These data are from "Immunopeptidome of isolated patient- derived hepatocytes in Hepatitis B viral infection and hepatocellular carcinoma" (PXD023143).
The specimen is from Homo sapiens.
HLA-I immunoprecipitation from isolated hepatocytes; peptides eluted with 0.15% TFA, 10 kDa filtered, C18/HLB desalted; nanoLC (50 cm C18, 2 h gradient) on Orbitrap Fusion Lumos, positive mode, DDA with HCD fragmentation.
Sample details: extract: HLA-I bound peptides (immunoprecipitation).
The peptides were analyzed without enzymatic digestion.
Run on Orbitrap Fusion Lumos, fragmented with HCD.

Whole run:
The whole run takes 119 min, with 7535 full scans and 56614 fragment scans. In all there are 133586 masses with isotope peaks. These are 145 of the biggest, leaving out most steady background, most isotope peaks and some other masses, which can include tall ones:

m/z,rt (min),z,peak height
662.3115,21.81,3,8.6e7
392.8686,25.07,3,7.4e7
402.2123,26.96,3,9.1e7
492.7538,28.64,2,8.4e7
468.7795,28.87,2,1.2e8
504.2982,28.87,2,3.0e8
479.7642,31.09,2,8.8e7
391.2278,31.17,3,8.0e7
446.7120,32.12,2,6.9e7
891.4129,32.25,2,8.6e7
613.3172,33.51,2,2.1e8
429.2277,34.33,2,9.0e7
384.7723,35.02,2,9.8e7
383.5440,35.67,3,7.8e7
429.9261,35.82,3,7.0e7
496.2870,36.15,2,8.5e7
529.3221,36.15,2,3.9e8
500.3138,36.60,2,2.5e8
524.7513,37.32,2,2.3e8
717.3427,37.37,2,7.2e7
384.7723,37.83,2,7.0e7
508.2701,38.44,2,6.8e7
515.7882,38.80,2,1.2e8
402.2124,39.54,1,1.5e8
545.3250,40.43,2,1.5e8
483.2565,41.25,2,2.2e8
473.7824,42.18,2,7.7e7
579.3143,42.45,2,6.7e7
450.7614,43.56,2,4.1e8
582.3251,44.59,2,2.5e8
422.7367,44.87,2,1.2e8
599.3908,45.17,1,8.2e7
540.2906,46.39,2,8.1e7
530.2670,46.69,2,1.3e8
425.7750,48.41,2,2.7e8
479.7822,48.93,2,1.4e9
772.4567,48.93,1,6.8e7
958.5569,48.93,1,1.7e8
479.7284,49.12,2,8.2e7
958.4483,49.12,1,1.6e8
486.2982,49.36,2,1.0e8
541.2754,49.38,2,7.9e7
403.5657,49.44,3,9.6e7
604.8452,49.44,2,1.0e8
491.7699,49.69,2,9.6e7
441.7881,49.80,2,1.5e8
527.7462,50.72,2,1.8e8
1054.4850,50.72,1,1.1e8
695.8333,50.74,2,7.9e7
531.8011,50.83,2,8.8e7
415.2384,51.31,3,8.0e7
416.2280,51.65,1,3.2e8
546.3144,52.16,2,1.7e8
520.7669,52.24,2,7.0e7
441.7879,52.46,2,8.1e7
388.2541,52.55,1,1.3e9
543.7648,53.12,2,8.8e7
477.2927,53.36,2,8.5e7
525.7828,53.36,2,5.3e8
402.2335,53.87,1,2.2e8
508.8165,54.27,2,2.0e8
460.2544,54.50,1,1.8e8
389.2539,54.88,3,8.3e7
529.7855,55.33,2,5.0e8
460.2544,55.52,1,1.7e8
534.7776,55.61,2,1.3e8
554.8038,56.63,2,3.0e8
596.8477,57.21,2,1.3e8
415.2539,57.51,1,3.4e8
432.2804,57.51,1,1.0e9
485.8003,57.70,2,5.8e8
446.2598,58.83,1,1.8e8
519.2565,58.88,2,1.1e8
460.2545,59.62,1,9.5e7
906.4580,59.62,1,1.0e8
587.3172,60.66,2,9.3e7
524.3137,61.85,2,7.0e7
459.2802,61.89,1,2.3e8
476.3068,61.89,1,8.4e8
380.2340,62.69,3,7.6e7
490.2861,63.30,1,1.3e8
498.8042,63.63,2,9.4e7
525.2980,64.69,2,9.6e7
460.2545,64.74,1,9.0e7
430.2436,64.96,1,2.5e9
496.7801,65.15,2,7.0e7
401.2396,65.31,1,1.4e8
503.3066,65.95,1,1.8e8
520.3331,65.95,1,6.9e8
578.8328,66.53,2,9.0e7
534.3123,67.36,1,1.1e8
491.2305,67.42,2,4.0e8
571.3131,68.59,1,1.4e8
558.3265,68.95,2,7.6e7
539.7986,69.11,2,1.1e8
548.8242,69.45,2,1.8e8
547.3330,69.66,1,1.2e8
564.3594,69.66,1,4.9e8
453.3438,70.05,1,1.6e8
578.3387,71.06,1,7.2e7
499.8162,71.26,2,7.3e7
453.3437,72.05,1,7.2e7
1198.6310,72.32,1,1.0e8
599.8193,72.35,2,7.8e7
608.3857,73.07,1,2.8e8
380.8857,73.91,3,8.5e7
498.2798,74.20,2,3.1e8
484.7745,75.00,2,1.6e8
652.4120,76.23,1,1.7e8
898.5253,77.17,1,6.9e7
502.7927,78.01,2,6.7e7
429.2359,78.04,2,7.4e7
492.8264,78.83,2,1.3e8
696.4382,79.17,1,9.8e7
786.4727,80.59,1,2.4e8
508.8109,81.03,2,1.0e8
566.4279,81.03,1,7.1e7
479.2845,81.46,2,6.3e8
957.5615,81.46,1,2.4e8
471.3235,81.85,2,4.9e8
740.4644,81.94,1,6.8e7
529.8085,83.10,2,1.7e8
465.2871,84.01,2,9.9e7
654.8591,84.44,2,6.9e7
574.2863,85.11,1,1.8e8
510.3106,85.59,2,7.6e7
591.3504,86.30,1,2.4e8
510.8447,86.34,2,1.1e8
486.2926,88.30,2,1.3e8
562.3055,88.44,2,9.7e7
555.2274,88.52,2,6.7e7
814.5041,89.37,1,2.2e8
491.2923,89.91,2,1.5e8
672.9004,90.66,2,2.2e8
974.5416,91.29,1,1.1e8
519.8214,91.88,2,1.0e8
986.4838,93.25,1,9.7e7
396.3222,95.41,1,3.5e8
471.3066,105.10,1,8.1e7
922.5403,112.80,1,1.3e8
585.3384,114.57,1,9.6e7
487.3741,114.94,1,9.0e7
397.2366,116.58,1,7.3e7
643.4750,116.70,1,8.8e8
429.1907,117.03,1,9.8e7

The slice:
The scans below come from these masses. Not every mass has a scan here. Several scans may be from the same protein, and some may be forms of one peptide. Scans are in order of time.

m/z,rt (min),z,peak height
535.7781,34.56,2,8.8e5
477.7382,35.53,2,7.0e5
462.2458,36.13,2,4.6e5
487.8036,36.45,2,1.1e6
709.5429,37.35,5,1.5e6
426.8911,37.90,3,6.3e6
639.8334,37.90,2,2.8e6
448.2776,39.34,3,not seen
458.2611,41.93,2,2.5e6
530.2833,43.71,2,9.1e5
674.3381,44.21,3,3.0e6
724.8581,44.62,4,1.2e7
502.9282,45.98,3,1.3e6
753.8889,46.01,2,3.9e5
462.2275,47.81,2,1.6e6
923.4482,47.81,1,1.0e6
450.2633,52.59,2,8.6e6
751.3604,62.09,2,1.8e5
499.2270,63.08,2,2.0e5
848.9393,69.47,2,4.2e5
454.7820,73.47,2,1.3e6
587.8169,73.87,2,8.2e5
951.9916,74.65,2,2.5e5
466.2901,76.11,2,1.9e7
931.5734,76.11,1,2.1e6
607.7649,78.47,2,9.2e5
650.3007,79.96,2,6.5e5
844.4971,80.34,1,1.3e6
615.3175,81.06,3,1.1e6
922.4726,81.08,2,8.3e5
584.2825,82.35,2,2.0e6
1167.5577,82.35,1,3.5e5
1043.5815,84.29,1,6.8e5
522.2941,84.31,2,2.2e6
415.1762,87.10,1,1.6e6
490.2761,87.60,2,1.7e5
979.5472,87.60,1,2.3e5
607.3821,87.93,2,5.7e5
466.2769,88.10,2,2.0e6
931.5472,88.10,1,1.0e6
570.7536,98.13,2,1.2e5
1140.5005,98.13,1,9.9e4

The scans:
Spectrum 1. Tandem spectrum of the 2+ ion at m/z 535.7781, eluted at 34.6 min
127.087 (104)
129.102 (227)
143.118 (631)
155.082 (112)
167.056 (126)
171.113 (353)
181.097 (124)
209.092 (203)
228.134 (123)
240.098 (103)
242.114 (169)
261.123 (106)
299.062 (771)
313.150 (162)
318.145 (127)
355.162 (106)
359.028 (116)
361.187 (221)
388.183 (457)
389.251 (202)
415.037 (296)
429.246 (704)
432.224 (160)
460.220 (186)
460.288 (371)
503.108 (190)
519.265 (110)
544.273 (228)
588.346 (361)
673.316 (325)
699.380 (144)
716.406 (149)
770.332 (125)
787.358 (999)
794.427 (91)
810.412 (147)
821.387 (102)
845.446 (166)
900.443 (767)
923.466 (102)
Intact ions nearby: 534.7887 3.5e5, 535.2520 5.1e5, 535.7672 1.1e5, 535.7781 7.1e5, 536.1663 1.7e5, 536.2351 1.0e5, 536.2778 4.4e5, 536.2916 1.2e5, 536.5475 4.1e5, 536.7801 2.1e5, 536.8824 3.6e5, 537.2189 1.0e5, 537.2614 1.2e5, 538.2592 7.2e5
Ions assigned: 787.358 = y7 | 900.443 = y8 | 429.246 = y4 | 143.118 = a2 | 171.113 = b2 | 673.316 = y6 | 544.273 = y5 | 129.102 = y1-H2O | 770.332 = y7-NH3 | 228.134 = internal IN
Peptide: AVINEDPNAK
P(correct): 99%
Not ruled out: none
Source protein: Kinesin-like protein KIF1B (KIF1B, O60333)

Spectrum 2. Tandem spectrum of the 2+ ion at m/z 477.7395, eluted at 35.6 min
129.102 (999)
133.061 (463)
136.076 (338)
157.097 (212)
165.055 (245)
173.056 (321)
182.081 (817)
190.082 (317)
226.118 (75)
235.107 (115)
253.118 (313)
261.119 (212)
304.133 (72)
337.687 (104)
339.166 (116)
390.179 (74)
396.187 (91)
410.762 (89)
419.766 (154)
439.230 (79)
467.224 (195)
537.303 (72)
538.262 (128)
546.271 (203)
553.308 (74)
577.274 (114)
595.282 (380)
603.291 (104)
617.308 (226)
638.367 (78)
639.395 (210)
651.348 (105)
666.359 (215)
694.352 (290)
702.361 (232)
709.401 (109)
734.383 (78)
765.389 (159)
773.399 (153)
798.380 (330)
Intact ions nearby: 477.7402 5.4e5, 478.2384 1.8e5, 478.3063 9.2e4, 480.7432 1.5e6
Ions assigned: 129.102 = a2 | 182.081 = y1 | 136.076 = imm. Y | 798.380 = y7 | 253.118 = y2 | 702.361 = b7 | 157.097 = b2 | 546.271 = b5 | 773.399 = b8 | 235.107 = y2-H2O | 709.401 = b8-CH4SO | 651.348 = y6 | 603.291 = b6 | 734.383 = y7-CH4SO | 390.179 = internal M[Oxidation]NK | 537.303 = y5 | 304.133 = b3
Peptide: GVM[Oxidation]NKGVAY
P(correct): 99%
Not ruled out: none
Source protein: Apoptosis-stimulating of p53 protein 1 (PPP1R13B, Q96KQ4)

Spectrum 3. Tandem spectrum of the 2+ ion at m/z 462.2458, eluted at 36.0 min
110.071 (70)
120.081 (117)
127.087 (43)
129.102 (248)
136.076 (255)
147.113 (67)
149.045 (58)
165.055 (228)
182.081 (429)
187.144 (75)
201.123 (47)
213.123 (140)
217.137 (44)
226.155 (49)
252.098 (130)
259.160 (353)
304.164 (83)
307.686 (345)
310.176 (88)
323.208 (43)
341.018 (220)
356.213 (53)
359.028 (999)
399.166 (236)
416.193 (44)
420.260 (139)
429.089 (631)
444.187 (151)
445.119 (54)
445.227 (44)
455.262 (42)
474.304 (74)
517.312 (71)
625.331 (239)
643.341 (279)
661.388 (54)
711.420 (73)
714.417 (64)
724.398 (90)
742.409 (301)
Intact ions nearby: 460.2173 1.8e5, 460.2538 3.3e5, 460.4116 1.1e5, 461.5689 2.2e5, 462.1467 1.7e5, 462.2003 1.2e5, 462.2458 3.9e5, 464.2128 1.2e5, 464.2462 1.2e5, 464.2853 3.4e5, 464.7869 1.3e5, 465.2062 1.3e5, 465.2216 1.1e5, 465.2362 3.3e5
Ions assigned: 182.081 = y1 | 742.409 = b8 | 643.341 = b7 | 136.076 = imm. Y | 625.331 = b7-H2O | 724.398 = b8-H2O | 714.417 = a8 | 455.262 = b5
Peptide: KGAPTSTVY
P(correct): 90%
Not ruled out: none
Source protein: V-set and transmembrane domain-containing protein 4 (VSTM4, Q8IW00)
Probable co-eluting peptide: KPPPPPPPP/2 at m/z 462.27, with 213.123 = y2 | 226.155 = b2 | 310.176 = y3 | 323.208 = b3 | 420.260 = b4 | 517.312 = b5 | 711.420 = b7

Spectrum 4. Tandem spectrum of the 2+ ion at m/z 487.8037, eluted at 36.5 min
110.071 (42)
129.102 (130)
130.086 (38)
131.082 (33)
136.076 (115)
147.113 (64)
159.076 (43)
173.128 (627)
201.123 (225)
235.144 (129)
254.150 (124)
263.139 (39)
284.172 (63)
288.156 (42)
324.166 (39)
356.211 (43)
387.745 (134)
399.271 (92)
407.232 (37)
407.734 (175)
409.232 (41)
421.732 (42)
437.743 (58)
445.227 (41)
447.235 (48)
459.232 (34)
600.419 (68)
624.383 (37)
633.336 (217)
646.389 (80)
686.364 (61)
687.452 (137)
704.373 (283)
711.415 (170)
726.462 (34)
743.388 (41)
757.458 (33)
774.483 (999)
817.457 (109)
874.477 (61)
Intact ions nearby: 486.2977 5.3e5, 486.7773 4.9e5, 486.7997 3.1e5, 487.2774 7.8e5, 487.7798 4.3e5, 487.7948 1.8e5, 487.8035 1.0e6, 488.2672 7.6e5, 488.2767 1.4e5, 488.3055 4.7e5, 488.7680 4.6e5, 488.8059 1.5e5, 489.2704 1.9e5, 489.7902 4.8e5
Ions assigned: 774.483 = y7 | 173.128 = a2 | 201.123 = b2 | 687.452 = y6 | 387.745 = y7++ | 129.102 = y1-H2O | 399.271 = y3-NH3 | 600.419 = y5 | 147.113 = y1 | 288.156 = b3 | 130.086 = y1-NH3 | 757.458 = y7-NH3
Peptide: TVSSLAIRK
P(correct): 99%
Not ruled out: none
Source protein: Band 4.1-like protein 1 (EPB41L1, Q9H4G0)
Probable co-eluting peptide: GTLASVYHK/2 at m/z 488.27, with 159.076 = b2 | 284.172 = y2 | 447.235 = y3 | 633.336 = y5 | 704.373 = y6 | 817.457 = y7

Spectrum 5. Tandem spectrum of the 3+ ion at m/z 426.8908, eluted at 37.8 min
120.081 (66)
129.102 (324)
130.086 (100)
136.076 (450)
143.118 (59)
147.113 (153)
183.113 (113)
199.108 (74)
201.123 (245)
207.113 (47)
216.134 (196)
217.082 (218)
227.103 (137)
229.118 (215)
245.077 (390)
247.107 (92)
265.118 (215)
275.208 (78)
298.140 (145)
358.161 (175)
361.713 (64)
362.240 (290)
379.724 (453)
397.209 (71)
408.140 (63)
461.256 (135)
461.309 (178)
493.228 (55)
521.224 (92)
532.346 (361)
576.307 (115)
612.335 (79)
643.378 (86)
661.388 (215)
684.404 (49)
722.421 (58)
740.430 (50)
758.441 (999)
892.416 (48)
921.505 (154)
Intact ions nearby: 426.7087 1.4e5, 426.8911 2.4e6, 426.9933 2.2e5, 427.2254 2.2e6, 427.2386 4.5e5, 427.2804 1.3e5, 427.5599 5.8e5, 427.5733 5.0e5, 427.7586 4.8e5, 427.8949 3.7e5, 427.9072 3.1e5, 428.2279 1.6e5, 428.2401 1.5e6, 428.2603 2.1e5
Ions assigned: 758.441 = y7 | 379.724 = y7++ | 136.076 = imm. Y | 245.077 = internal DE | 532.346 = y5 | 129.102 = y1-H2O | 362.240 = y3 | 201.123 = a2 | 217.082 = internal DE-CO | 661.388 = y6 | 229.118 = b2 | 216.134 = internal SK | 461.309 = y4 | 358.161 = b3 | 921.505 = y8 | 147.113 = y1 | 298.140 = internal PEA | 227.103 = internal PE | 461.256 = y8++ | 130.086 = y1-NH3 | 521.224 = b4 | 643.378 = y6-H2O | 612.335 = internal PEAVSK | 275.208 = y2 | 199.108 = internal PE-CO | 397.209 = internal PEAV | 408.140 = internal DEY | 493.228 = a4 | 740.430 = y7-H2O
Peptide: LDEYPEAVSKK
P(correct): 99%
Not ruled out: none
Source protein: Hydroxysteroid dehydrogenase-like protein 2 (HSDL2, Q6YN16)

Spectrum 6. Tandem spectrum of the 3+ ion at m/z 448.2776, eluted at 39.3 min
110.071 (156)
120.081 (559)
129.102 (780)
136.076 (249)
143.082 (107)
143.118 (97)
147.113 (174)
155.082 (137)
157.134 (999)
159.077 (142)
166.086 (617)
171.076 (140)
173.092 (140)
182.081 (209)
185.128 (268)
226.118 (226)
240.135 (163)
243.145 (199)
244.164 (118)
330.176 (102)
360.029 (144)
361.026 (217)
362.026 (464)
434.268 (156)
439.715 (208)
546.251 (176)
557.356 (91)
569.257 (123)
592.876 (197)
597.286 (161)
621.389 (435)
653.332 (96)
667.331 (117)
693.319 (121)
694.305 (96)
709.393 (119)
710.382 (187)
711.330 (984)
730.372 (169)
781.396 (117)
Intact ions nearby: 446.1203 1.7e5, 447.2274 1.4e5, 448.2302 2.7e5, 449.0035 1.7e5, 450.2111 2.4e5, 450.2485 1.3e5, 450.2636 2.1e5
Ions assigned: 129.102 = y1-H2O | 621.389 = y13++ | 592.876 = y12++ | 147.113 = y1 | 159.077 = b2 | 557.356 = y11++
Peptide: TGASRGIGKAIALK
P(correct): 90%
Not ruled out: none
Source protein: Hydroxysteroid dehydrogenase-like protein 2 (HSDL2, Q6YN16)

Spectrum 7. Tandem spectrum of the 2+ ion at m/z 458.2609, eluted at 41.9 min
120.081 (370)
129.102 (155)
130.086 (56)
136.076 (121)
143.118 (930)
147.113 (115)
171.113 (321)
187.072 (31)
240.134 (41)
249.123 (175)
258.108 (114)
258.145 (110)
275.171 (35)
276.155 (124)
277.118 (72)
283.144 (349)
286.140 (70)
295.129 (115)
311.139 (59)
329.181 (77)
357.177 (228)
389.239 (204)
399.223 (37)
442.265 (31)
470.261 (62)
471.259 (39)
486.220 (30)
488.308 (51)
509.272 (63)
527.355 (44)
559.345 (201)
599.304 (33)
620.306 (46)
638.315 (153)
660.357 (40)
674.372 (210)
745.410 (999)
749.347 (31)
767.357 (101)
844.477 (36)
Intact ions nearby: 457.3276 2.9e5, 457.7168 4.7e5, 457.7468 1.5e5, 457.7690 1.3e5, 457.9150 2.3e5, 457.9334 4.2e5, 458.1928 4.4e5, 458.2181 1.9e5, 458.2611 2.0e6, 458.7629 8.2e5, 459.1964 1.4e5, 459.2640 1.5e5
Ions assigned: 745.410 = y7 | 143.118 = a2 | 171.113 = b2 | 357.177 = b4 | 674.372 = y6 | 389.239 = y3 | 559.345 = y5 | 129.102 = y1-H2O | 276.155 = y2 | 147.113 = y1 | 258.108 = internal ADA | 258.145 = y2-H2O | 329.181 = a4 | 286.140 = internal VAD | 509.272 = b6-H2O | 130.086 = y1-NH3 | 488.308 = y4 | 399.223 = internal DAVI | 844.477 = y8 | 187.072 = internal AD
Peptide: AVADAVIEK
P(correct): 99%
Not ruled out: none
Source protein: Tryptophan--tRNA ligase, mitochondrial (WARS2, Q9UGM6)

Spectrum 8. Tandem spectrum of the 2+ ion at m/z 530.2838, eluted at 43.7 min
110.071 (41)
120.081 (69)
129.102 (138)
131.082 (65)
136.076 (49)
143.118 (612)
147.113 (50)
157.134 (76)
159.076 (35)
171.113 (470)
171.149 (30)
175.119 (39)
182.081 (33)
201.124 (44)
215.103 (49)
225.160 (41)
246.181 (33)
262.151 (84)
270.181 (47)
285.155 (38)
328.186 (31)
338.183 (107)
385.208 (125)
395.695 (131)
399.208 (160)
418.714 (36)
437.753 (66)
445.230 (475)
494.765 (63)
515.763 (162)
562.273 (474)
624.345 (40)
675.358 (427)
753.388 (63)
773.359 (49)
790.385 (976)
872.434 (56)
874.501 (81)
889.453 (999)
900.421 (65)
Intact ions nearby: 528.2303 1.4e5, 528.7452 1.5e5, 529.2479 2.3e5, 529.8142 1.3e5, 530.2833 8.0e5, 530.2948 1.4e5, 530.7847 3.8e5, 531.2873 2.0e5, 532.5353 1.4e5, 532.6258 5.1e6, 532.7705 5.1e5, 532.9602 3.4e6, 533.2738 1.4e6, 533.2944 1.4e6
Ions assigned: 889.453 = y7 | 790.385 = y6 | 143.118 = a2 | 445.230 = y7++ | 562.273 = y4 | 171.113 = b2 | 675.358 = y5 | 399.208 = y3 | 395.695 = y6++ | 385.208 = b4 | 338.183 = y5++ | 262.151 = y2 | 494.765 = y8++ | 872.434 = y7-NH3 | 773.359 = y6-NH3 | 215.103 = internal VD | 136.076 = imm. Y | 270.181 = b3 | 110.071 = imm. H | 175.119 = y1 | 328.186 = internal VDI
Peptide: AVVDIYHSR
P(correct): 99%
Not ruled out: none
Source protein: Transcriptional adapter 2-alpha (TADA2A, O75478)

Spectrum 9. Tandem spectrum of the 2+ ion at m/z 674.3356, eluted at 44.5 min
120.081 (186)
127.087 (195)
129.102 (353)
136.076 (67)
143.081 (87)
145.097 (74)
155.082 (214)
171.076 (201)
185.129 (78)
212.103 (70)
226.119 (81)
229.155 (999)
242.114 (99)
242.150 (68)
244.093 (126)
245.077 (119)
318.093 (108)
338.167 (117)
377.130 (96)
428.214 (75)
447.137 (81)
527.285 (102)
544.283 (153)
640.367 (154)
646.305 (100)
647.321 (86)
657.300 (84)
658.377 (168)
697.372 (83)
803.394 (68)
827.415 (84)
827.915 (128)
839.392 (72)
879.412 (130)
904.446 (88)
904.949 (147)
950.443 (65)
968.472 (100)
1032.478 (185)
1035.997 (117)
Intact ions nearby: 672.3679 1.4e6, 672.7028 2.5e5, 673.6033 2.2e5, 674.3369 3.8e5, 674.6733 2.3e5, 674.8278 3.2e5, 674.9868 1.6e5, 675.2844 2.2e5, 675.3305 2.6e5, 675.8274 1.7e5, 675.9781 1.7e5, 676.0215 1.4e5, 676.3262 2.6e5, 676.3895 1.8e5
Ions assigned: nothing assigned
Peptide: not identified

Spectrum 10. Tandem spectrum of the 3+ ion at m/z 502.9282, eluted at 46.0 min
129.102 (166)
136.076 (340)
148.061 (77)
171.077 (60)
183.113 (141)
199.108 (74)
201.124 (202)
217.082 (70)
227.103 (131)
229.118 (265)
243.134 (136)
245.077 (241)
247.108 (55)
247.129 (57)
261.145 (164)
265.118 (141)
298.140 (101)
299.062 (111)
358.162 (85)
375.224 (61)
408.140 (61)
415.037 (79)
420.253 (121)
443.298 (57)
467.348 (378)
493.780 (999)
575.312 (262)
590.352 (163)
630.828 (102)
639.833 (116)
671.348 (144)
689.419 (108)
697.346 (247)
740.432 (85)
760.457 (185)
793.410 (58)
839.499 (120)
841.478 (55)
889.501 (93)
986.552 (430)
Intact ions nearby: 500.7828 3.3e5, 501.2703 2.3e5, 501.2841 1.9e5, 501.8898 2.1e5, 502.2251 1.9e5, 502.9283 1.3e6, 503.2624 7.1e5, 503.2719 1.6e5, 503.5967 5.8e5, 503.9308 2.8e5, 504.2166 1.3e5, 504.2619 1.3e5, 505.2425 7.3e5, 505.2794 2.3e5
Compared with scan 5, the neutral mass is about 228.11 Da heavier. Recurring here: that scan's b2 and b3. Shifted by that mass: that scan's y1 to 375.224 (y3 here), y3 to 590.352 (y5 here), y4 to 689.419 (y6 here), y5 to 760.457 (y7 here), y6 to 889.501 (y8 here).
Ions assigned: 493.780 = y9++ | 986.552 = y9 | 136.076 = imm. Y | 229.118 = b2 | 575.312 = y10++ | 697.346 = y12++ | 245.077 = internal DE | 201.124 = a2 | 760.457 = y7 | 590.352 = y5 | 227.103 = internal PE | 639.833 = y11++ | 689.419 = y6 | 630.828 = b11++ | 298.140 = internal PEA | 889.501 = y8 | 358.162 = b3 | 148.061 = y1 | 199.108 = internal PE-CO | 217.082 = internal DE-CO | 375.224 = y3 | 408.140 = internal DEY | 443.298 = internal VSKK | 247.129 = y2
Peptide: LDEYPEAVSKKVE
P(correct): 99%
Not ruled out: none
Source protein: Hydroxysteroid dehydrogenase-like protein 2 (HSDL2, Q6YN16)

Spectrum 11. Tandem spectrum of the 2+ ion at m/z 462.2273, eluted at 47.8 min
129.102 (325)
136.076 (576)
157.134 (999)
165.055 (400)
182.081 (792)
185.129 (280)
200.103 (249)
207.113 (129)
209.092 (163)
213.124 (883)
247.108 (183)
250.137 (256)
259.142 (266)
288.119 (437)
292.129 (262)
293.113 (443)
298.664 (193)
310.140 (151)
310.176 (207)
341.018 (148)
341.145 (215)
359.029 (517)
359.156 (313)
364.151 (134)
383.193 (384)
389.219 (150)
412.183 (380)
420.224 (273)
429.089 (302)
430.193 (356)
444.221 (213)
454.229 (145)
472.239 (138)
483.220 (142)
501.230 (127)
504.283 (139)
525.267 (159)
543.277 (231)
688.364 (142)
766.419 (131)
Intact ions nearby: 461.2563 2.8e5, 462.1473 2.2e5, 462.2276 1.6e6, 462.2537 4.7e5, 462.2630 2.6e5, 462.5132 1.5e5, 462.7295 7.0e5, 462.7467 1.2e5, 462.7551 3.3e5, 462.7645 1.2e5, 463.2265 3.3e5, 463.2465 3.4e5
Ions assigned: 157.134 = a2 | 182.081 = y1 | 136.076 = imm. Y | 293.113 = y2-NH3 | 288.119 = internal SEA | 383.193 = b4-H2O | 359.156 = internal SEAA | 185.129 = b2 | 292.129 = y2-H2O | 543.277 = b6 | 525.267 = b6-H2O | 310.140 = y2 | 454.229 = b5-H2O | 472.239 = b5 | 364.151 = y3-NH3
Peptide: AISEAAAQY
P(correct): 99%
Not ruled out: none
Source protein: Calpain small subunit 1 (CAPNS1, P04632)

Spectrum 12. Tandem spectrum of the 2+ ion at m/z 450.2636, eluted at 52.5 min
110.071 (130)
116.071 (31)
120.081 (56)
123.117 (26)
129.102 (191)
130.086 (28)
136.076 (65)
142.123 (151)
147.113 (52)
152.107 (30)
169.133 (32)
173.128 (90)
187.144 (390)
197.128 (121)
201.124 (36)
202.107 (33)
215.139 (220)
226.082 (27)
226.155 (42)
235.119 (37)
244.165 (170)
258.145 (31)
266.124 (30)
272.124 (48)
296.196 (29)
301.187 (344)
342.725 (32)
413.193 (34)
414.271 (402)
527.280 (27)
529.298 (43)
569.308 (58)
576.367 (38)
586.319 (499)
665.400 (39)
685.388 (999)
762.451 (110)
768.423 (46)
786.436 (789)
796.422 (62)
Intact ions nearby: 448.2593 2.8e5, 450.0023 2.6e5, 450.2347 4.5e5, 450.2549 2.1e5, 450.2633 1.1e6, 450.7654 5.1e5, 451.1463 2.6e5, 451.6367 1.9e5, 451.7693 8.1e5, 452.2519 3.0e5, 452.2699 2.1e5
Ions assigned: 685.388 = y7 | 786.436 = y8 | 586.319 = y6 | 414.271 = y4 | 187.144 = a2 | 301.187 = y3 | 215.139 = b2 | 129.102 = y1-H2O | 244.165 = y2 | 197.128 = b2-H2O | 173.128 = internal TV-CO | 147.113 = y1 | 272.124 = internal VGD | 768.423 = y8-H2O | 529.298 = y5 | 226.155 = y2-H2O | 201.124 = internal TV | 258.145 = internal TVG | 296.196 = b3-H2O | 130.086 = y1-NH3
Peptide: ITVGDIGPK
P(correct): 99%
Not ruled out: none
Source protein: Peroxisomal acyl-coenzyme A oxidase 1 (ACOX1, Q15067)

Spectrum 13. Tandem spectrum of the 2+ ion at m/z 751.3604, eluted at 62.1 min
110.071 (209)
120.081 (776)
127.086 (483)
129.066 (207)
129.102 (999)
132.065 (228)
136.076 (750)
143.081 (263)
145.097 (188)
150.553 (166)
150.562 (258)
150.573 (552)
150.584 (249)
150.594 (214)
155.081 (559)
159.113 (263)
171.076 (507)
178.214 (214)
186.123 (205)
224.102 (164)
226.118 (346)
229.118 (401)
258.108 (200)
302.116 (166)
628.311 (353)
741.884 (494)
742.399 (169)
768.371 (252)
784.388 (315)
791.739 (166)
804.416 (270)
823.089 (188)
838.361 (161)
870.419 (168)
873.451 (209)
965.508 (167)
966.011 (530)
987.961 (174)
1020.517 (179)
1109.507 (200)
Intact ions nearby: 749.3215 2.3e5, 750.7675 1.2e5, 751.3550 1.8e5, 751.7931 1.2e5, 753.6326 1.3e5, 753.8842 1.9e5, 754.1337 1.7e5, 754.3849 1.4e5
Ions assigned: nothing assigned
Peptide: no peptide assigned

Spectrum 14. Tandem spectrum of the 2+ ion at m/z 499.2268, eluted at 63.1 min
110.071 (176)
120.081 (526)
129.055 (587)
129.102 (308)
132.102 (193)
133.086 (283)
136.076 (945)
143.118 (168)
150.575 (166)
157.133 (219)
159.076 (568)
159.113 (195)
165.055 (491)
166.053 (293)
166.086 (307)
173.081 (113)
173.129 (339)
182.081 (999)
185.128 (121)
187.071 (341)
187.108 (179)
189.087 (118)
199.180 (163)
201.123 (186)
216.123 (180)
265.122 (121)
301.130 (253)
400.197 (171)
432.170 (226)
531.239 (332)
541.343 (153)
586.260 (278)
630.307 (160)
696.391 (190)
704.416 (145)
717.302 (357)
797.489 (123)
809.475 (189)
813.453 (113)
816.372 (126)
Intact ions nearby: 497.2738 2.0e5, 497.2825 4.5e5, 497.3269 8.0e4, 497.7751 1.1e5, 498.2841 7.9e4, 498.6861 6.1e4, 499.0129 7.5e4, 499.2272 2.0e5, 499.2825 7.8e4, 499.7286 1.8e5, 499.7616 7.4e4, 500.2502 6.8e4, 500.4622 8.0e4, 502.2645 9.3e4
Ions assigned: 182.081 = y1 | 136.076 = imm. Y | 159.076 = a2 | 717.302 = b6 | 187.071 = b2 | 531.239 = y4-H2O | 586.260 = b5 | 432.170 = internal YHM | 110.071 = imm. H | 400.197 = internal VYH | 816.372 = b7
Peptide: DAVYHMVY
P(correct): 98%
Not ruled out: none
Source protein: Protein Niban 2 (NIBAN2, Q96TA1)

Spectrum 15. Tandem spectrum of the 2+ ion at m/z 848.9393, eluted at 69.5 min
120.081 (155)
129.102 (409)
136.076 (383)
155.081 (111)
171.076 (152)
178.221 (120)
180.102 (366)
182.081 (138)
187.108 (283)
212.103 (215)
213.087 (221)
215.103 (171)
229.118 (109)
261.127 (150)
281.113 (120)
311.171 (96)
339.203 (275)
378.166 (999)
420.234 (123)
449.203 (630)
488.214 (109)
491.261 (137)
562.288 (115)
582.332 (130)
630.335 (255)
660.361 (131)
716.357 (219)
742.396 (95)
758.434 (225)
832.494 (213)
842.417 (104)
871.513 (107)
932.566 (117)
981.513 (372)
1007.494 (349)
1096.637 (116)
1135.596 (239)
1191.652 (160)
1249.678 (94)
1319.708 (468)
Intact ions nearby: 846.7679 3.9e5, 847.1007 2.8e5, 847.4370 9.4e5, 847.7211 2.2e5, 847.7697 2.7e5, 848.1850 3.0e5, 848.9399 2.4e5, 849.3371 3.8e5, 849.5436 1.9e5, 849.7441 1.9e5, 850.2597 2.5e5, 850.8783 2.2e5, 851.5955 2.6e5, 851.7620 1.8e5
Ions assigned: 378.166 = b3 | 449.203 = b4 | 1319.708 = b12 | 136.076 = imm. Y | 981.513 = b9 | 1007.494 = y9 | 187.108 = a2 | 339.203 = internal PLQ | 630.335 = internal PGHPLQ | 1135.596 = y10 | 213.087 = internal PD | 716.357 = y6 | 215.103 = b2 | 1191.652 = b11 | 120.081 = imm. F | 491.261 = b9++ | 660.361 = b12++ | 420.234 = internal KPGH | 281.113 = y2 | 562.288 = b5 | 155.081 = internal PG | 488.214 = y4-H2O
Peptide: DVYAIKPGHPLQPDF
P(correct): 99%
Not ruled out: none
Source protein: Hydroxysteroid dehydrogenase-like protein 2 (HSDL2, Q6YN16)

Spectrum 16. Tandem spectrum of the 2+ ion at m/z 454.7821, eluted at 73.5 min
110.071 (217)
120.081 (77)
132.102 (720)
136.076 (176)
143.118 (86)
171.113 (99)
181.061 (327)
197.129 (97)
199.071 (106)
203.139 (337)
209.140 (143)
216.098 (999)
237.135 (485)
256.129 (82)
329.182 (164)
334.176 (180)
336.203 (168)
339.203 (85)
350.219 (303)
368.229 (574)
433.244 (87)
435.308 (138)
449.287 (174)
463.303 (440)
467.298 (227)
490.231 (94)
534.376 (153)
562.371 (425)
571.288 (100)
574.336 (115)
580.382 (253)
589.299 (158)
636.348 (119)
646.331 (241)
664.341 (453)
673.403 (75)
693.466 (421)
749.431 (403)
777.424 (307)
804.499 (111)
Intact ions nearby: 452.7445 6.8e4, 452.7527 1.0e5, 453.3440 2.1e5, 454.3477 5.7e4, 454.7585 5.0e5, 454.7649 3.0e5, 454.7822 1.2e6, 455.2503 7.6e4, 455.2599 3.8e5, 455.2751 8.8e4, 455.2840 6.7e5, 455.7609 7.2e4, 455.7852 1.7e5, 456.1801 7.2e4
Ions assigned: 216.098 = b2 | 132.102 = y1 | 368.229 = y3 | 463.303 = internal LLVH | 693.466 = y6 | 350.219 = y3-H2O | 580.382 = y5 | 467.298 = y4 | 110.071 = imm. H | 449.287 = y4-H2O | 336.203 = internal VHV | 329.182 = b3 | 804.499 = y7-NH3 | 199.071 = b2-NH3
Peptide: SQLLVHVL
P(correct): 99%
Not ruled out: none
Source protein: Integrator complex assembly factor BRAT1 (BRAT1, Q6PJG6)

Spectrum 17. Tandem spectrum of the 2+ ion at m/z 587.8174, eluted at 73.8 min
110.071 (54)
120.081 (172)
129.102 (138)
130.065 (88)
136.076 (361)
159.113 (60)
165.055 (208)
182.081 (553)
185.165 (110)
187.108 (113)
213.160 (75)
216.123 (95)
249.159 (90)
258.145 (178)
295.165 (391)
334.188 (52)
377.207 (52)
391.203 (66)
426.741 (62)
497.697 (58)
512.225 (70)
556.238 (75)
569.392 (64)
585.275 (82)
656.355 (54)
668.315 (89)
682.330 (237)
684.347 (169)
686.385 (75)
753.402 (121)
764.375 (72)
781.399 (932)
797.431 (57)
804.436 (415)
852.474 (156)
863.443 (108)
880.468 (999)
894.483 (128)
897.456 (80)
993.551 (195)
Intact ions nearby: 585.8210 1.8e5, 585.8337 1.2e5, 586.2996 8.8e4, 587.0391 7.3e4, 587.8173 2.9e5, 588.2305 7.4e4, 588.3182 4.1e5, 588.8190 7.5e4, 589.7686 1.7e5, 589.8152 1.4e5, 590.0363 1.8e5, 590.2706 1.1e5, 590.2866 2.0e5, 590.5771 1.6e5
Ions assigned: 880.468 = b8 | 781.399 = b7 | 182.081 = y1 | 295.165 = y2 | 136.076 = imm. Y | 682.330 = internal PHNYGL | 993.551 = b9 | 852.474 = a8 | 753.402 = a7 | 185.165 = internal LV-CO | 863.443 = b8-NH3 | 668.315 = b6 | 213.160 = internal LV | 764.375 = b7-NH3 | 512.225 = internal PHNY | 391.203 = b7++ | 110.071 = imm. H | 334.188 = b3
Peptide: VPHNYGLVLY
P(correct): 99%
Not ruled out: none
Source protein: Protein Niban 2 (NIBAN2, Q96TA1)

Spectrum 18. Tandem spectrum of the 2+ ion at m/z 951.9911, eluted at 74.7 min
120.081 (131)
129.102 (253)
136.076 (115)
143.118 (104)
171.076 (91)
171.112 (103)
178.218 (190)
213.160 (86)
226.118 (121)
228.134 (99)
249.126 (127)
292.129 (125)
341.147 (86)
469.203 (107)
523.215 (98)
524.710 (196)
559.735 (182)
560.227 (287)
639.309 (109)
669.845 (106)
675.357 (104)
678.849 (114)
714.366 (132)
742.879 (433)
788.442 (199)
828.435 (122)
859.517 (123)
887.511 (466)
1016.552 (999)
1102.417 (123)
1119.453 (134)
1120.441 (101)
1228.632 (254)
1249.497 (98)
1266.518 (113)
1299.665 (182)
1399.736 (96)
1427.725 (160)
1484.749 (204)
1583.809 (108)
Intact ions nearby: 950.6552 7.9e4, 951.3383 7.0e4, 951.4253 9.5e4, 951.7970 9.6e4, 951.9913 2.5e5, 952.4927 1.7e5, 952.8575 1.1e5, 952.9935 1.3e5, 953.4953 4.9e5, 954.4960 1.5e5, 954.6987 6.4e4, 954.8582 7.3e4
Ions assigned: 1016.552 = b9 | 887.511 = b8 | 742.879 = b15++ | 1228.632 = b11 | 1484.749 = b15 | 788.442 = b7 | 1299.665 = b12 | 1427.725 = b14 | 714.366 = b14++ | 120.081 = imm. F | 249.126 = y2 | 292.129 = b3 | 859.517 = a8 | 678.849 = b13++ | 1583.809 = b16 | 469.203 = internal PDAGAG | 669.845 = b13-H2O++ | 143.118 = internal VA-CO | 675.357 = b6 | 171.112 = internal VA | 228.134 = internal AGV | 1399.736 = a14 | 213.160 = internal VL | 341.147 = internal PDAG
Peptide: FGSQRVLVEPDAGAGVAVM
P(correct): 99%
Not ruled out: none
Source protein: Enoyl-CoA delta isomerase 1, mitochondrial (ECI1, P42126)

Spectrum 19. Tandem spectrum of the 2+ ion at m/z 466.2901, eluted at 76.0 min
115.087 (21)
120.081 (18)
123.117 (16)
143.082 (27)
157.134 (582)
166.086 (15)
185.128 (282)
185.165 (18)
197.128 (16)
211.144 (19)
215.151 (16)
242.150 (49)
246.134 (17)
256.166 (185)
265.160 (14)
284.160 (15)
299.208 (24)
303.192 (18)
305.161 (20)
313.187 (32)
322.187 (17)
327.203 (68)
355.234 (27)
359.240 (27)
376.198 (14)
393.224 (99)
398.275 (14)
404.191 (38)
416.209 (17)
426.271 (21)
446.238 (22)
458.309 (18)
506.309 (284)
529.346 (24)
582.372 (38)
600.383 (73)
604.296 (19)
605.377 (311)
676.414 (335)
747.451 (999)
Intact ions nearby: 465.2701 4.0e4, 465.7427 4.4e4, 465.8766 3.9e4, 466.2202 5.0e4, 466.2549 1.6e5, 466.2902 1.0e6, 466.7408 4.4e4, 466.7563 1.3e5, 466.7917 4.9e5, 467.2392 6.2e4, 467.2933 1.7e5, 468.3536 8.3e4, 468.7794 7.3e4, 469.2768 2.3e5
Ions assigned: 747.451 = y7 | 157.134 = a2 | 676.414 = y6 | 605.377 = y5 | 506.309 = y4 | 185.128 = b2 | 256.166 = b3 | 393.224 = y3 | 327.203 = b4 | 242.150 = internal AAV | 355.234 = internal IAAV | 143.082 = internal AA | 299.208 = a4 | 426.271 = b5 | 115.087 = internal AA-CO | 305.161 = y2-NH3 | 120.081 = imm. F | 303.192 = y5++ | 322.187 = y2 | 166.086 = y1 | 398.275 = a5 | 376.198 = y3-NH3
Peptide: AIAAVIARF
P(correct): 99%
Not ruled out: none
Source protein: Interferon alpha-inducible protein 27, mitochondrial (IFI27, P40305)

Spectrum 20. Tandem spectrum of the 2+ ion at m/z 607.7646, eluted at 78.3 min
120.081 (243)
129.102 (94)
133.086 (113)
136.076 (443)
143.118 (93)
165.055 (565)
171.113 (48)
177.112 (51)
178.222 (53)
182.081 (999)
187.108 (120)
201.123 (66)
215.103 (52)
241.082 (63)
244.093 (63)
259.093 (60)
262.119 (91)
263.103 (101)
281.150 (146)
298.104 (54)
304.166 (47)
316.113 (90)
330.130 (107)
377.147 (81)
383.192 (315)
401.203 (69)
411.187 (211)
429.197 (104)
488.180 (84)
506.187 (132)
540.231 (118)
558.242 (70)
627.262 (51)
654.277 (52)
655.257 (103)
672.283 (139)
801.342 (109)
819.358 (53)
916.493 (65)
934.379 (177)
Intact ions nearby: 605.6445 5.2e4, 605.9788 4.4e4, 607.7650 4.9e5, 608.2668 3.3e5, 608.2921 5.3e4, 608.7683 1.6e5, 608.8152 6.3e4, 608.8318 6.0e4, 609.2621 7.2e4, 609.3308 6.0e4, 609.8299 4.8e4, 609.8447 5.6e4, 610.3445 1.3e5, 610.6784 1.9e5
Ions assigned: 182.081 = y1 | 136.076 = imm. Y | 120.081 = imm. F | 411.187 = b4-H2O | 934.379 = b8 | 281.150 = y2 | 672.283 = b6 | 506.187 = internal ENFD | 187.108 = internal DV-CO | 540.231 = b5-H2O | 801.342 = b7-H2O | 429.197 = b4 | 655.257 = b6-NH3 | 263.103 = internal FD | 143.118 = internal GI-CO | 262.119 = internal NF | 316.113 = b3 | 377.147 = internal NFD | 558.242 = b5 | 401.203 = a4 | 244.093 = internal EN | 241.082 = b2-H2O | 259.093 = b2 | 298.104 = b3-H2O | 819.358 = b7 | 215.103 = internal DV | 654.277 = b6-H2O | 171.113 = internal GI
Peptide: EEGIENFDVY
P(correct): 99%
Not ruled out: none
Source protein: Hydroxysteroid dehydrogenase-like protein 2 (HSDL2, Q6YN16)

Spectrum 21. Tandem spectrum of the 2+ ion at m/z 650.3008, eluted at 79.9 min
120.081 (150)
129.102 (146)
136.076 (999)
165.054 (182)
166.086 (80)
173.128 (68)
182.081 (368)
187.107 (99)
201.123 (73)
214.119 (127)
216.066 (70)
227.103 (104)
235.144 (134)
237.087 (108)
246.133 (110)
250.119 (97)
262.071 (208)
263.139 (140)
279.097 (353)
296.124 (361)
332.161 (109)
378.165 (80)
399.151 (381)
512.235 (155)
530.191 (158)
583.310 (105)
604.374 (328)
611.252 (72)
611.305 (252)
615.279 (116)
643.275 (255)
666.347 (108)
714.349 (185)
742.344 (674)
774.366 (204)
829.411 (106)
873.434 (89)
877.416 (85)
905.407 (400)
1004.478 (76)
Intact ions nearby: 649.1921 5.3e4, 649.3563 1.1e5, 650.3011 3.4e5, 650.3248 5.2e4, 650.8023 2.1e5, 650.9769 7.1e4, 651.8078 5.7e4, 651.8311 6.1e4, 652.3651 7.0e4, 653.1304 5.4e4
Ions assigned: 136.076 = imm. Y | 742.344 = b7 | 905.407 = b8 | 399.151 = internal PEGD | 182.081 = y1 | 296.124 = y2 | 279.097 = y2-NH3 | 643.275 = b6 | 611.305 = internal PEGDLV | 714.349 = a7 | 530.191 = b5 | 512.235 = internal PEGDL | 263.139 = internal VY | 235.144 = internal VY-CO | 214.119 = internal VN | 615.279 = a6 | 227.103 = internal PE | 877.416 = a8 | 378.165 = y3-NH3 | 1004.478 = b9
Peptide: MPEGDLVYVNY
P(correct): 99%
Not ruled out: none
Source protein: Glutamate carboxypeptidase 2 (FOLH1, Q04609) (or a close relative)

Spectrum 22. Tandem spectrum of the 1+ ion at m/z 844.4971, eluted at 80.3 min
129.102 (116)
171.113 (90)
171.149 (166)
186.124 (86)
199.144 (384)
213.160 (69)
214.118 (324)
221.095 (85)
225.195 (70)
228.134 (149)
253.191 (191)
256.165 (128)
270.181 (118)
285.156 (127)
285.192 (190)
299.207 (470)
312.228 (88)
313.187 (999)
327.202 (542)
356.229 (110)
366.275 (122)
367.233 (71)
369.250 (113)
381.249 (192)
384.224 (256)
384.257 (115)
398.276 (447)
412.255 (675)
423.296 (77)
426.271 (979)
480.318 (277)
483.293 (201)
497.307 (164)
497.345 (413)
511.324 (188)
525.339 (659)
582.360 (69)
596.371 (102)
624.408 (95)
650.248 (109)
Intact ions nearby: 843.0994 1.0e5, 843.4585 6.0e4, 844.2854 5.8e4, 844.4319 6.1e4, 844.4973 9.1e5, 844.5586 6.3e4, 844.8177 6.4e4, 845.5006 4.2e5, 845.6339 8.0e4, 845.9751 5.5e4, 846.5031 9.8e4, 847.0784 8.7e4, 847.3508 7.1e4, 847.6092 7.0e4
Ions assigned: 313.187 = internal GGVV | 426.271 = b5 | 525.339 = b6 | 327.202 = internal VIGG | 398.276 = a5 | 497.345 = a6 | 199.144 = b2 | 214.118 = internal GGV | 171.149 = a2 | 228.134 = internal IGG | 256.165 = internal GVV | 270.181 = internal VIG | 369.250 = b4 | 624.408 = b7 | 312.228 = b3 | 221.095 = y2
Peptide: VVIGGVVAM
P(correct): 99%
Not ruled out: none
Source protein: Interferon alpha-inducible protein 27, mitochondrial (IFI27, P40305)

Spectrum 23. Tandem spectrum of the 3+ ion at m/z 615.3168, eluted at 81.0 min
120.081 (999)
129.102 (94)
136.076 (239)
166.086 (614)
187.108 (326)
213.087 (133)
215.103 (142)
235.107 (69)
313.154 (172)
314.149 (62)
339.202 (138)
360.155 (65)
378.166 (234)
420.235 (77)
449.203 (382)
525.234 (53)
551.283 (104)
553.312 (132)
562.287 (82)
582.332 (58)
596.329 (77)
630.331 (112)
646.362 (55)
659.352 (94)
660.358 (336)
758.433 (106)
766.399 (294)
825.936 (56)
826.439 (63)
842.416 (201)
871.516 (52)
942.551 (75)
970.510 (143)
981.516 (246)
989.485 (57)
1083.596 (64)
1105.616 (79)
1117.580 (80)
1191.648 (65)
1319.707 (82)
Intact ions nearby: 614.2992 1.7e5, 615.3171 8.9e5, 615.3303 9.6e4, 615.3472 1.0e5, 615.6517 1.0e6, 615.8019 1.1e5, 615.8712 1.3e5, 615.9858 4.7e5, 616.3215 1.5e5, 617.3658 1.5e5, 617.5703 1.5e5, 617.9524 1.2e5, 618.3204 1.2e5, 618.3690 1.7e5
Compared with scan 15, this peptide measures about 147.06 Da heavier. Recurring here: that scan's b2, b3, b4, b5, b9, b11, b12 and b12++.
Ions assigned: 120.081 = imm. F | 166.086 = y1 | 449.203 = b4 | 660.358 = b12++ | 187.108 = a2 | 766.399 = b14++ | 981.516 = b9 | 136.076 = imm. Y | 378.166 = b3 | 313.154 = y2 | 215.103 = b2 | 339.202 = internal PLQ | 213.087 = internal PD | 630.331 = internal PGHPLQ | 551.283 = internal PLQPD | 562.287 = b5 | 1319.707 = b12 | 420.235 = internal KPGH | 596.329 = b11++ | 235.107 = internal YA | 360.155 = b3-H2O | 1191.648 = b11 | 826.439 = b8-H2O | 525.234 = y4
Peptide: DVYAIKPGHPLQPDFF
P(correct): 99%
Not ruled out: none
Source protein: Hydroxysteroid dehydrogenase-like protein 2 (HSDL2, Q6YN16)

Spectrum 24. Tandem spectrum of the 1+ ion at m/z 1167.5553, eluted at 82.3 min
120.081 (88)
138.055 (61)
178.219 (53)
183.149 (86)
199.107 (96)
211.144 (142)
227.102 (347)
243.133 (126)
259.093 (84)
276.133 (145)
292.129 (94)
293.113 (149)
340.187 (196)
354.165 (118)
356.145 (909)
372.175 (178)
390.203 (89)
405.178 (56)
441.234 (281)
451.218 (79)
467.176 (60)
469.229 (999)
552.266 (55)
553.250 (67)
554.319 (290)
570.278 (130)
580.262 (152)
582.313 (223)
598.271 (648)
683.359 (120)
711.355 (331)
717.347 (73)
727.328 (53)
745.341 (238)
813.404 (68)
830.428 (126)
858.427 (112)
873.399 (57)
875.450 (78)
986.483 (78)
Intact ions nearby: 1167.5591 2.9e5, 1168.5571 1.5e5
Ions assigned: 469.229 = b4 | 356.145 = internal PEE | 598.271 = internal PEELE | 711.355 = b6 | 554.319 = a5 | 441.234 = a4 | 745.341 = internal PEELEF | 582.313 = b5 | 340.187 = b3 | 372.175 = internal EEL | 211.144 = b2 | 830.428 = a7 | 683.359 = a6 | 354.165 = internal EEL-H2O | 858.427 = b7 | 292.129 = y2-H2O | 390.203 = internal LEF | 120.081 = imm. F | 183.149 = a2 | 451.218 = b4-H2O | 986.483 = b8 | 405.178 = internal EFQ
Peptide: IPEELEFQY
P(correct): 99%
Not ruled out: none
Source protein: Protein zer-1 homolog (ZER1, Q7Z7L7)

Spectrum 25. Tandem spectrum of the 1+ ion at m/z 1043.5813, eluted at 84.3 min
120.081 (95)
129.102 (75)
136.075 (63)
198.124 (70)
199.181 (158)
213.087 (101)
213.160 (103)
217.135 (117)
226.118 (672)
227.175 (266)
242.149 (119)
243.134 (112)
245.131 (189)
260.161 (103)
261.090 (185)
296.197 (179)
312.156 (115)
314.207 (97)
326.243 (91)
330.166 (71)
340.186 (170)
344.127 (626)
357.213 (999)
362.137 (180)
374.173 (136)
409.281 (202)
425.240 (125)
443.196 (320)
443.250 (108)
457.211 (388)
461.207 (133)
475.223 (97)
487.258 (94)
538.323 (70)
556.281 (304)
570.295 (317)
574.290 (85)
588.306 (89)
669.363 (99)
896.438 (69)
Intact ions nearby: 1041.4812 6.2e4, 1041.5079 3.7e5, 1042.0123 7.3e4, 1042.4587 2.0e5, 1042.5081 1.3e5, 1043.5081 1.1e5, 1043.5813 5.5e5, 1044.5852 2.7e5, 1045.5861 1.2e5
Ions assigned: 357.213 = y3 | 344.127 = internal MET-H2O | 570.295 = b5-H2O | 227.175 = b2 | 362.137 = internal MET | 199.181 = a2 | 374.173 = internal IME | 461.207 = internal METV | 242.149 = y2-H2O | 312.156 = internal ETV-H2O | 260.161 = y2 | 669.363 = b6-H2O | 475.223 = internal IMET | 487.258 = b4 | 588.306 = b5 | 330.166 = internal ETV
Peptide: IIMETVPQL
P(correct): 99%
Not ruled out: none
Source protein: Dedicator of cytokinesis protein 7 (DOCK7, Q96N67)

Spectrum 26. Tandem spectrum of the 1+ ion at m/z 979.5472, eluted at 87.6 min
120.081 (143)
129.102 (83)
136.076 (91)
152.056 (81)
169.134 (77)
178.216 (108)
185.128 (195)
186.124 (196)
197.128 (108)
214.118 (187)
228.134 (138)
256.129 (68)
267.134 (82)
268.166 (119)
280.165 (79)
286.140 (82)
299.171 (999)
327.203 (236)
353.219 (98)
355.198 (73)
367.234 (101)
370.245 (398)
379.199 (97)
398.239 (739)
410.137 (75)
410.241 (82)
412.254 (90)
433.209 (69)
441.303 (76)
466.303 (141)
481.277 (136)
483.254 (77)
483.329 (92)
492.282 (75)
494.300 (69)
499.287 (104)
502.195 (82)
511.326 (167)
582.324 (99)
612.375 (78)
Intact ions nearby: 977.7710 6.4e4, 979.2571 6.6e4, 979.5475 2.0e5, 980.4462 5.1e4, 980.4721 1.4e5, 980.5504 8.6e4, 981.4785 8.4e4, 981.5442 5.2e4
Ions assigned: 299.171 = b3 | 398.239 = b4 | 370.245 = a4 | 327.203 = internal LNV | 186.124 = internal NV-CO | 185.128 = b2 | 214.118 = internal NV | 511.326 = b5 | 120.081 = imm. F | 228.134 = internal LN | 582.324 = y5 | 483.329 = a5 | 267.134 = y2 | 612.375 = b6 | 494.300 = b5-NH3
Peptide: ALNVLTTTF
P(correct): 99%
Not ruled out: none
Source protein: Integrator complex assembly factor BRAT1 (BRAT1, Q6PJG6)

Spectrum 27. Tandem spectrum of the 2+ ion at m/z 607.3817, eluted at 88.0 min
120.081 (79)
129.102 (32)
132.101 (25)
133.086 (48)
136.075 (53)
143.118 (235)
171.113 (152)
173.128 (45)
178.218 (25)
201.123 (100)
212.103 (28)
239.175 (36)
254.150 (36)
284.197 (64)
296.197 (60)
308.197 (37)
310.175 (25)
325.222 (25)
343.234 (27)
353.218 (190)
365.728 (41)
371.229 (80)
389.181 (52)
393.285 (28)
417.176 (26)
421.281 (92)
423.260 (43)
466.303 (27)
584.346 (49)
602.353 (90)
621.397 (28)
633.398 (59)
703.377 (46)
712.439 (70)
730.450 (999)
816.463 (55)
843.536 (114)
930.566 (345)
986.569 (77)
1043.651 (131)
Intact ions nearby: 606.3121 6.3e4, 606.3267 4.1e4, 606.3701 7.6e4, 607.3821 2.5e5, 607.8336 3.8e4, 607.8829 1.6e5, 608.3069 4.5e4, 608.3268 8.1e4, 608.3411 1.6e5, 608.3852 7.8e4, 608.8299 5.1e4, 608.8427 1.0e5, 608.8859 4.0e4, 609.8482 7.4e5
Ions assigned: 730.450 = y6 | 930.566 = y8 | 143.118 = a2 | 353.218 = b4-H2O | 171.113 = b2 | 1043.651 = y9 | 843.536 = y7 | 201.123 = internal IS | 421.281 = internal LPPL | 371.229 = b4 | 284.197 = b3 | 633.398 = y5 | 136.075 = imm. Y | 584.346 = internal PPLIY | 173.128 = internal IS-CO | 423.260 = y3 | 365.728 = y6++ | 308.197 = internal LPP | 129.102 = y1-H2O | 343.234 = a4 | 466.303 = b5-H2O | 310.175 = y2
Peptide: AVISLPPLIYK
P(correct): 99%
Not ruled out: none
Source protein: Alpha-2B adrenergic receptor (ADRA2B, P18089)

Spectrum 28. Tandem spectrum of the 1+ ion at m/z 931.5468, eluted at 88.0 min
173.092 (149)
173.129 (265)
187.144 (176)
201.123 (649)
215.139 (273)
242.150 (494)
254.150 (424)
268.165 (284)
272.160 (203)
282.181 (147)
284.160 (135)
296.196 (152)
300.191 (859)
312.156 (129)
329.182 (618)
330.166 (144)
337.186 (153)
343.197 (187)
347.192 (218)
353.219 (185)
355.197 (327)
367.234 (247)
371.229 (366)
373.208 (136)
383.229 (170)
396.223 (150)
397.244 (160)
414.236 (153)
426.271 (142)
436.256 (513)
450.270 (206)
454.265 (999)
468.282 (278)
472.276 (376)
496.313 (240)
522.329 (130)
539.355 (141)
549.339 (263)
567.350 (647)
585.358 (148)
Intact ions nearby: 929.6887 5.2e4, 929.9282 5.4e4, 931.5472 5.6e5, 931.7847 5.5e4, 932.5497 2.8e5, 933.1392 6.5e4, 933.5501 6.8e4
Ions assigned: 454.265 = b5-H2O | 300.191 = b3 | 201.123 = b2 | 567.350 = b6-H2O | 329.182 = y3-H2O | 242.150 = internal LQ | 254.150 = internal VAT-H2O | 472.276 = b5 | 371.229 = b4 | 215.139 = internal TL | 173.129 = a2 | 347.192 = y3 | 272.160 = internal VAT | 343.197 = internal TLQ | 353.219 = b4-H2O | 187.144 = internal TL-CO | 414.236 = internal ATLQ | 173.092 = internal AT | 585.358 = b6
Peptide: SLVATLQSL
P(correct): 99%
Not ruled out: none
Source protein: Interferon alpha-inducible protein 27, mitochondrial (IFI27, P40305)

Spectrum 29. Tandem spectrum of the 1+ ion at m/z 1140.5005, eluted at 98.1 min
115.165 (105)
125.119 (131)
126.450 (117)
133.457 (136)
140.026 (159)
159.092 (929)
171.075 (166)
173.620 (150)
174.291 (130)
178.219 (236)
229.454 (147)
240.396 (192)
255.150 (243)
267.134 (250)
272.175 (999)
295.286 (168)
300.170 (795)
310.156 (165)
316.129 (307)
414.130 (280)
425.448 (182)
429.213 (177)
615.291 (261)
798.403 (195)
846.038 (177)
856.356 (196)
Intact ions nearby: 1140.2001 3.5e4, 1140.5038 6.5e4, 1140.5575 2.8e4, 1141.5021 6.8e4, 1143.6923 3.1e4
Ions assigned: 272.175 = a2 | 159.092 = imm. W | 300.170 = b2 | 316.129 = internal WE | 615.291 = b4 | 267.134 = y2 | 856.356 = b7-H2O | 429.213 = internal LWE
Peptide: WLWEDGSTF
P(correct): 90%
Not ruled out: none
Source protein: C-type lectin domain family 7 member A (CLEC7A, Q9BXN2)

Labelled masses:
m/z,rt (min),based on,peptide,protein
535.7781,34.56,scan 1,AVINEDPNAK,KIF1B
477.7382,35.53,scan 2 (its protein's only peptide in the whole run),GVM[Oxidation]NKGVAY,PPP1R13B (rests on one peptide)
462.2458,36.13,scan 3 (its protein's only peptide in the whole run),KGAPTSTVY,VSTM4 (rests on one peptide)
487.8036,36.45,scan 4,TVSSLAIRK,EPB41L1
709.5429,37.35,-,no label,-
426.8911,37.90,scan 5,LDEYPEAVSKK,HSDL2
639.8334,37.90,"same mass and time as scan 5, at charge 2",LDEYPEAVSKK,HSDL2
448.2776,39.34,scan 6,TGASRGIGKAIALK,HSDL2
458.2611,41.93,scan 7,AVADAVIEK,WARS2
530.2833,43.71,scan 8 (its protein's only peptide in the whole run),AVVDIYHSR,TADA2A (rests on one peptide)
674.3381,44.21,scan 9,no label,-
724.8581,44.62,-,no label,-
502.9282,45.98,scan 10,LDEYPEAVSKKVE,HSDL2
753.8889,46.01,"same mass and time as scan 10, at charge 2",LDEYPEAVSKKVE,HSDL2
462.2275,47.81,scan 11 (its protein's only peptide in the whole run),AISEAAAQY,CAPNS1 (rests on one peptide)
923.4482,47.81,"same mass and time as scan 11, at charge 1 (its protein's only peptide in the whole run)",AISEAAAQY,CAPNS1 (rests on one peptide)
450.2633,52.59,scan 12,ITVGDIGPK,ACOX1
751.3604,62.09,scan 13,no label,-
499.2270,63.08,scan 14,DAVYHMVY,NIBAN2
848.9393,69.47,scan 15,DVYAIKPGHPLQPDF,HSDL2
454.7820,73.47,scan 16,SQLLVHVL,BRAT1
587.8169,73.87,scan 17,VPHNYGLVLY,NIBAN2
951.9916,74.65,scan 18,FGSQRVLVEPDAGAGVAVM,ECI1
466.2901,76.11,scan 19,AIAAVIARF,IFI27
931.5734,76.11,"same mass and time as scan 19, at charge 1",AIAAVIARF,IFI27
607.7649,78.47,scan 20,EEGIENFDVY,HSDL2
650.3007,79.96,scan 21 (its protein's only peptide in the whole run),MPEGDLVYVNY,FOLH1 (or a close relative) (rests on one peptide)
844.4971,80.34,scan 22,VVIGGVVAM,IFI27
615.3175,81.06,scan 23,DVYAIKPGHPLQPDFF,HSDL2
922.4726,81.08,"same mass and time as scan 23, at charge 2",DVYAIKPGHPLQPDFF,HSDL2
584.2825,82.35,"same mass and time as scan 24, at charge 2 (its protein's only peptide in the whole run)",IPEELEFQY,ZER1 (rests on one peptide)
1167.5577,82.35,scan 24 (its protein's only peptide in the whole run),IPEELEFQY,ZER1 (rests on one peptide)
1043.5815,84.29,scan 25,IIMETVPQL,DOCK7
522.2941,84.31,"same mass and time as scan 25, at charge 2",IIMETVPQL,DOCK7
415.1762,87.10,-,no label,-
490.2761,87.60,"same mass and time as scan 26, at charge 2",ALNVLTTTF,BRAT1
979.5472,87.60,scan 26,ALNVLTTTF,BRAT1
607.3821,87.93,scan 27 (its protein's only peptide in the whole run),AVISLPPLIYK,ADRA2B (rests on one peptide)
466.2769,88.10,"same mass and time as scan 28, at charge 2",SLVATLQSL,IFI27
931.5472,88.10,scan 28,SLVATLQSL,IFI27
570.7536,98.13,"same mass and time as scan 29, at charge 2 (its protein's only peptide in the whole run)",WLWEDGSTF,CLEC7A (rests on one peptide)
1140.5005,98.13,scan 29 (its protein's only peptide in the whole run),WLWEDGSTF,CLEC7A (rests on one peptide)

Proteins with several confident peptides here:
- Scans 5, 6, 10, 15, 20 and 23: 6 peptides of Hydroxysteroid dehydrogenase-like protein 2 (HSDL2, Q6YN16). These scans cover residues 16-29 and 251-286 of its 418 residues.
- Scans 14 and 17: 2 peptides of Protein Niban 2 (NIBAN2, Q96TA1). These scans cover residues 92-101 and 273-280 of its 746 residues.
- Scans 16 and 26: 2 peptides of Integrator complex assembly factor BRAT1 (BRAT1, Q6PJG6). These scans cover residues 165-172 and 217-225 of its 821 residues.
- Scans 19, 22 and 28: 3 peptides of Interferon alpha-inducible protein 27, mitochondrial (IFI27, P40305). These scans cover residues 36-44, 86-94 and 113-121 of its 122 residues.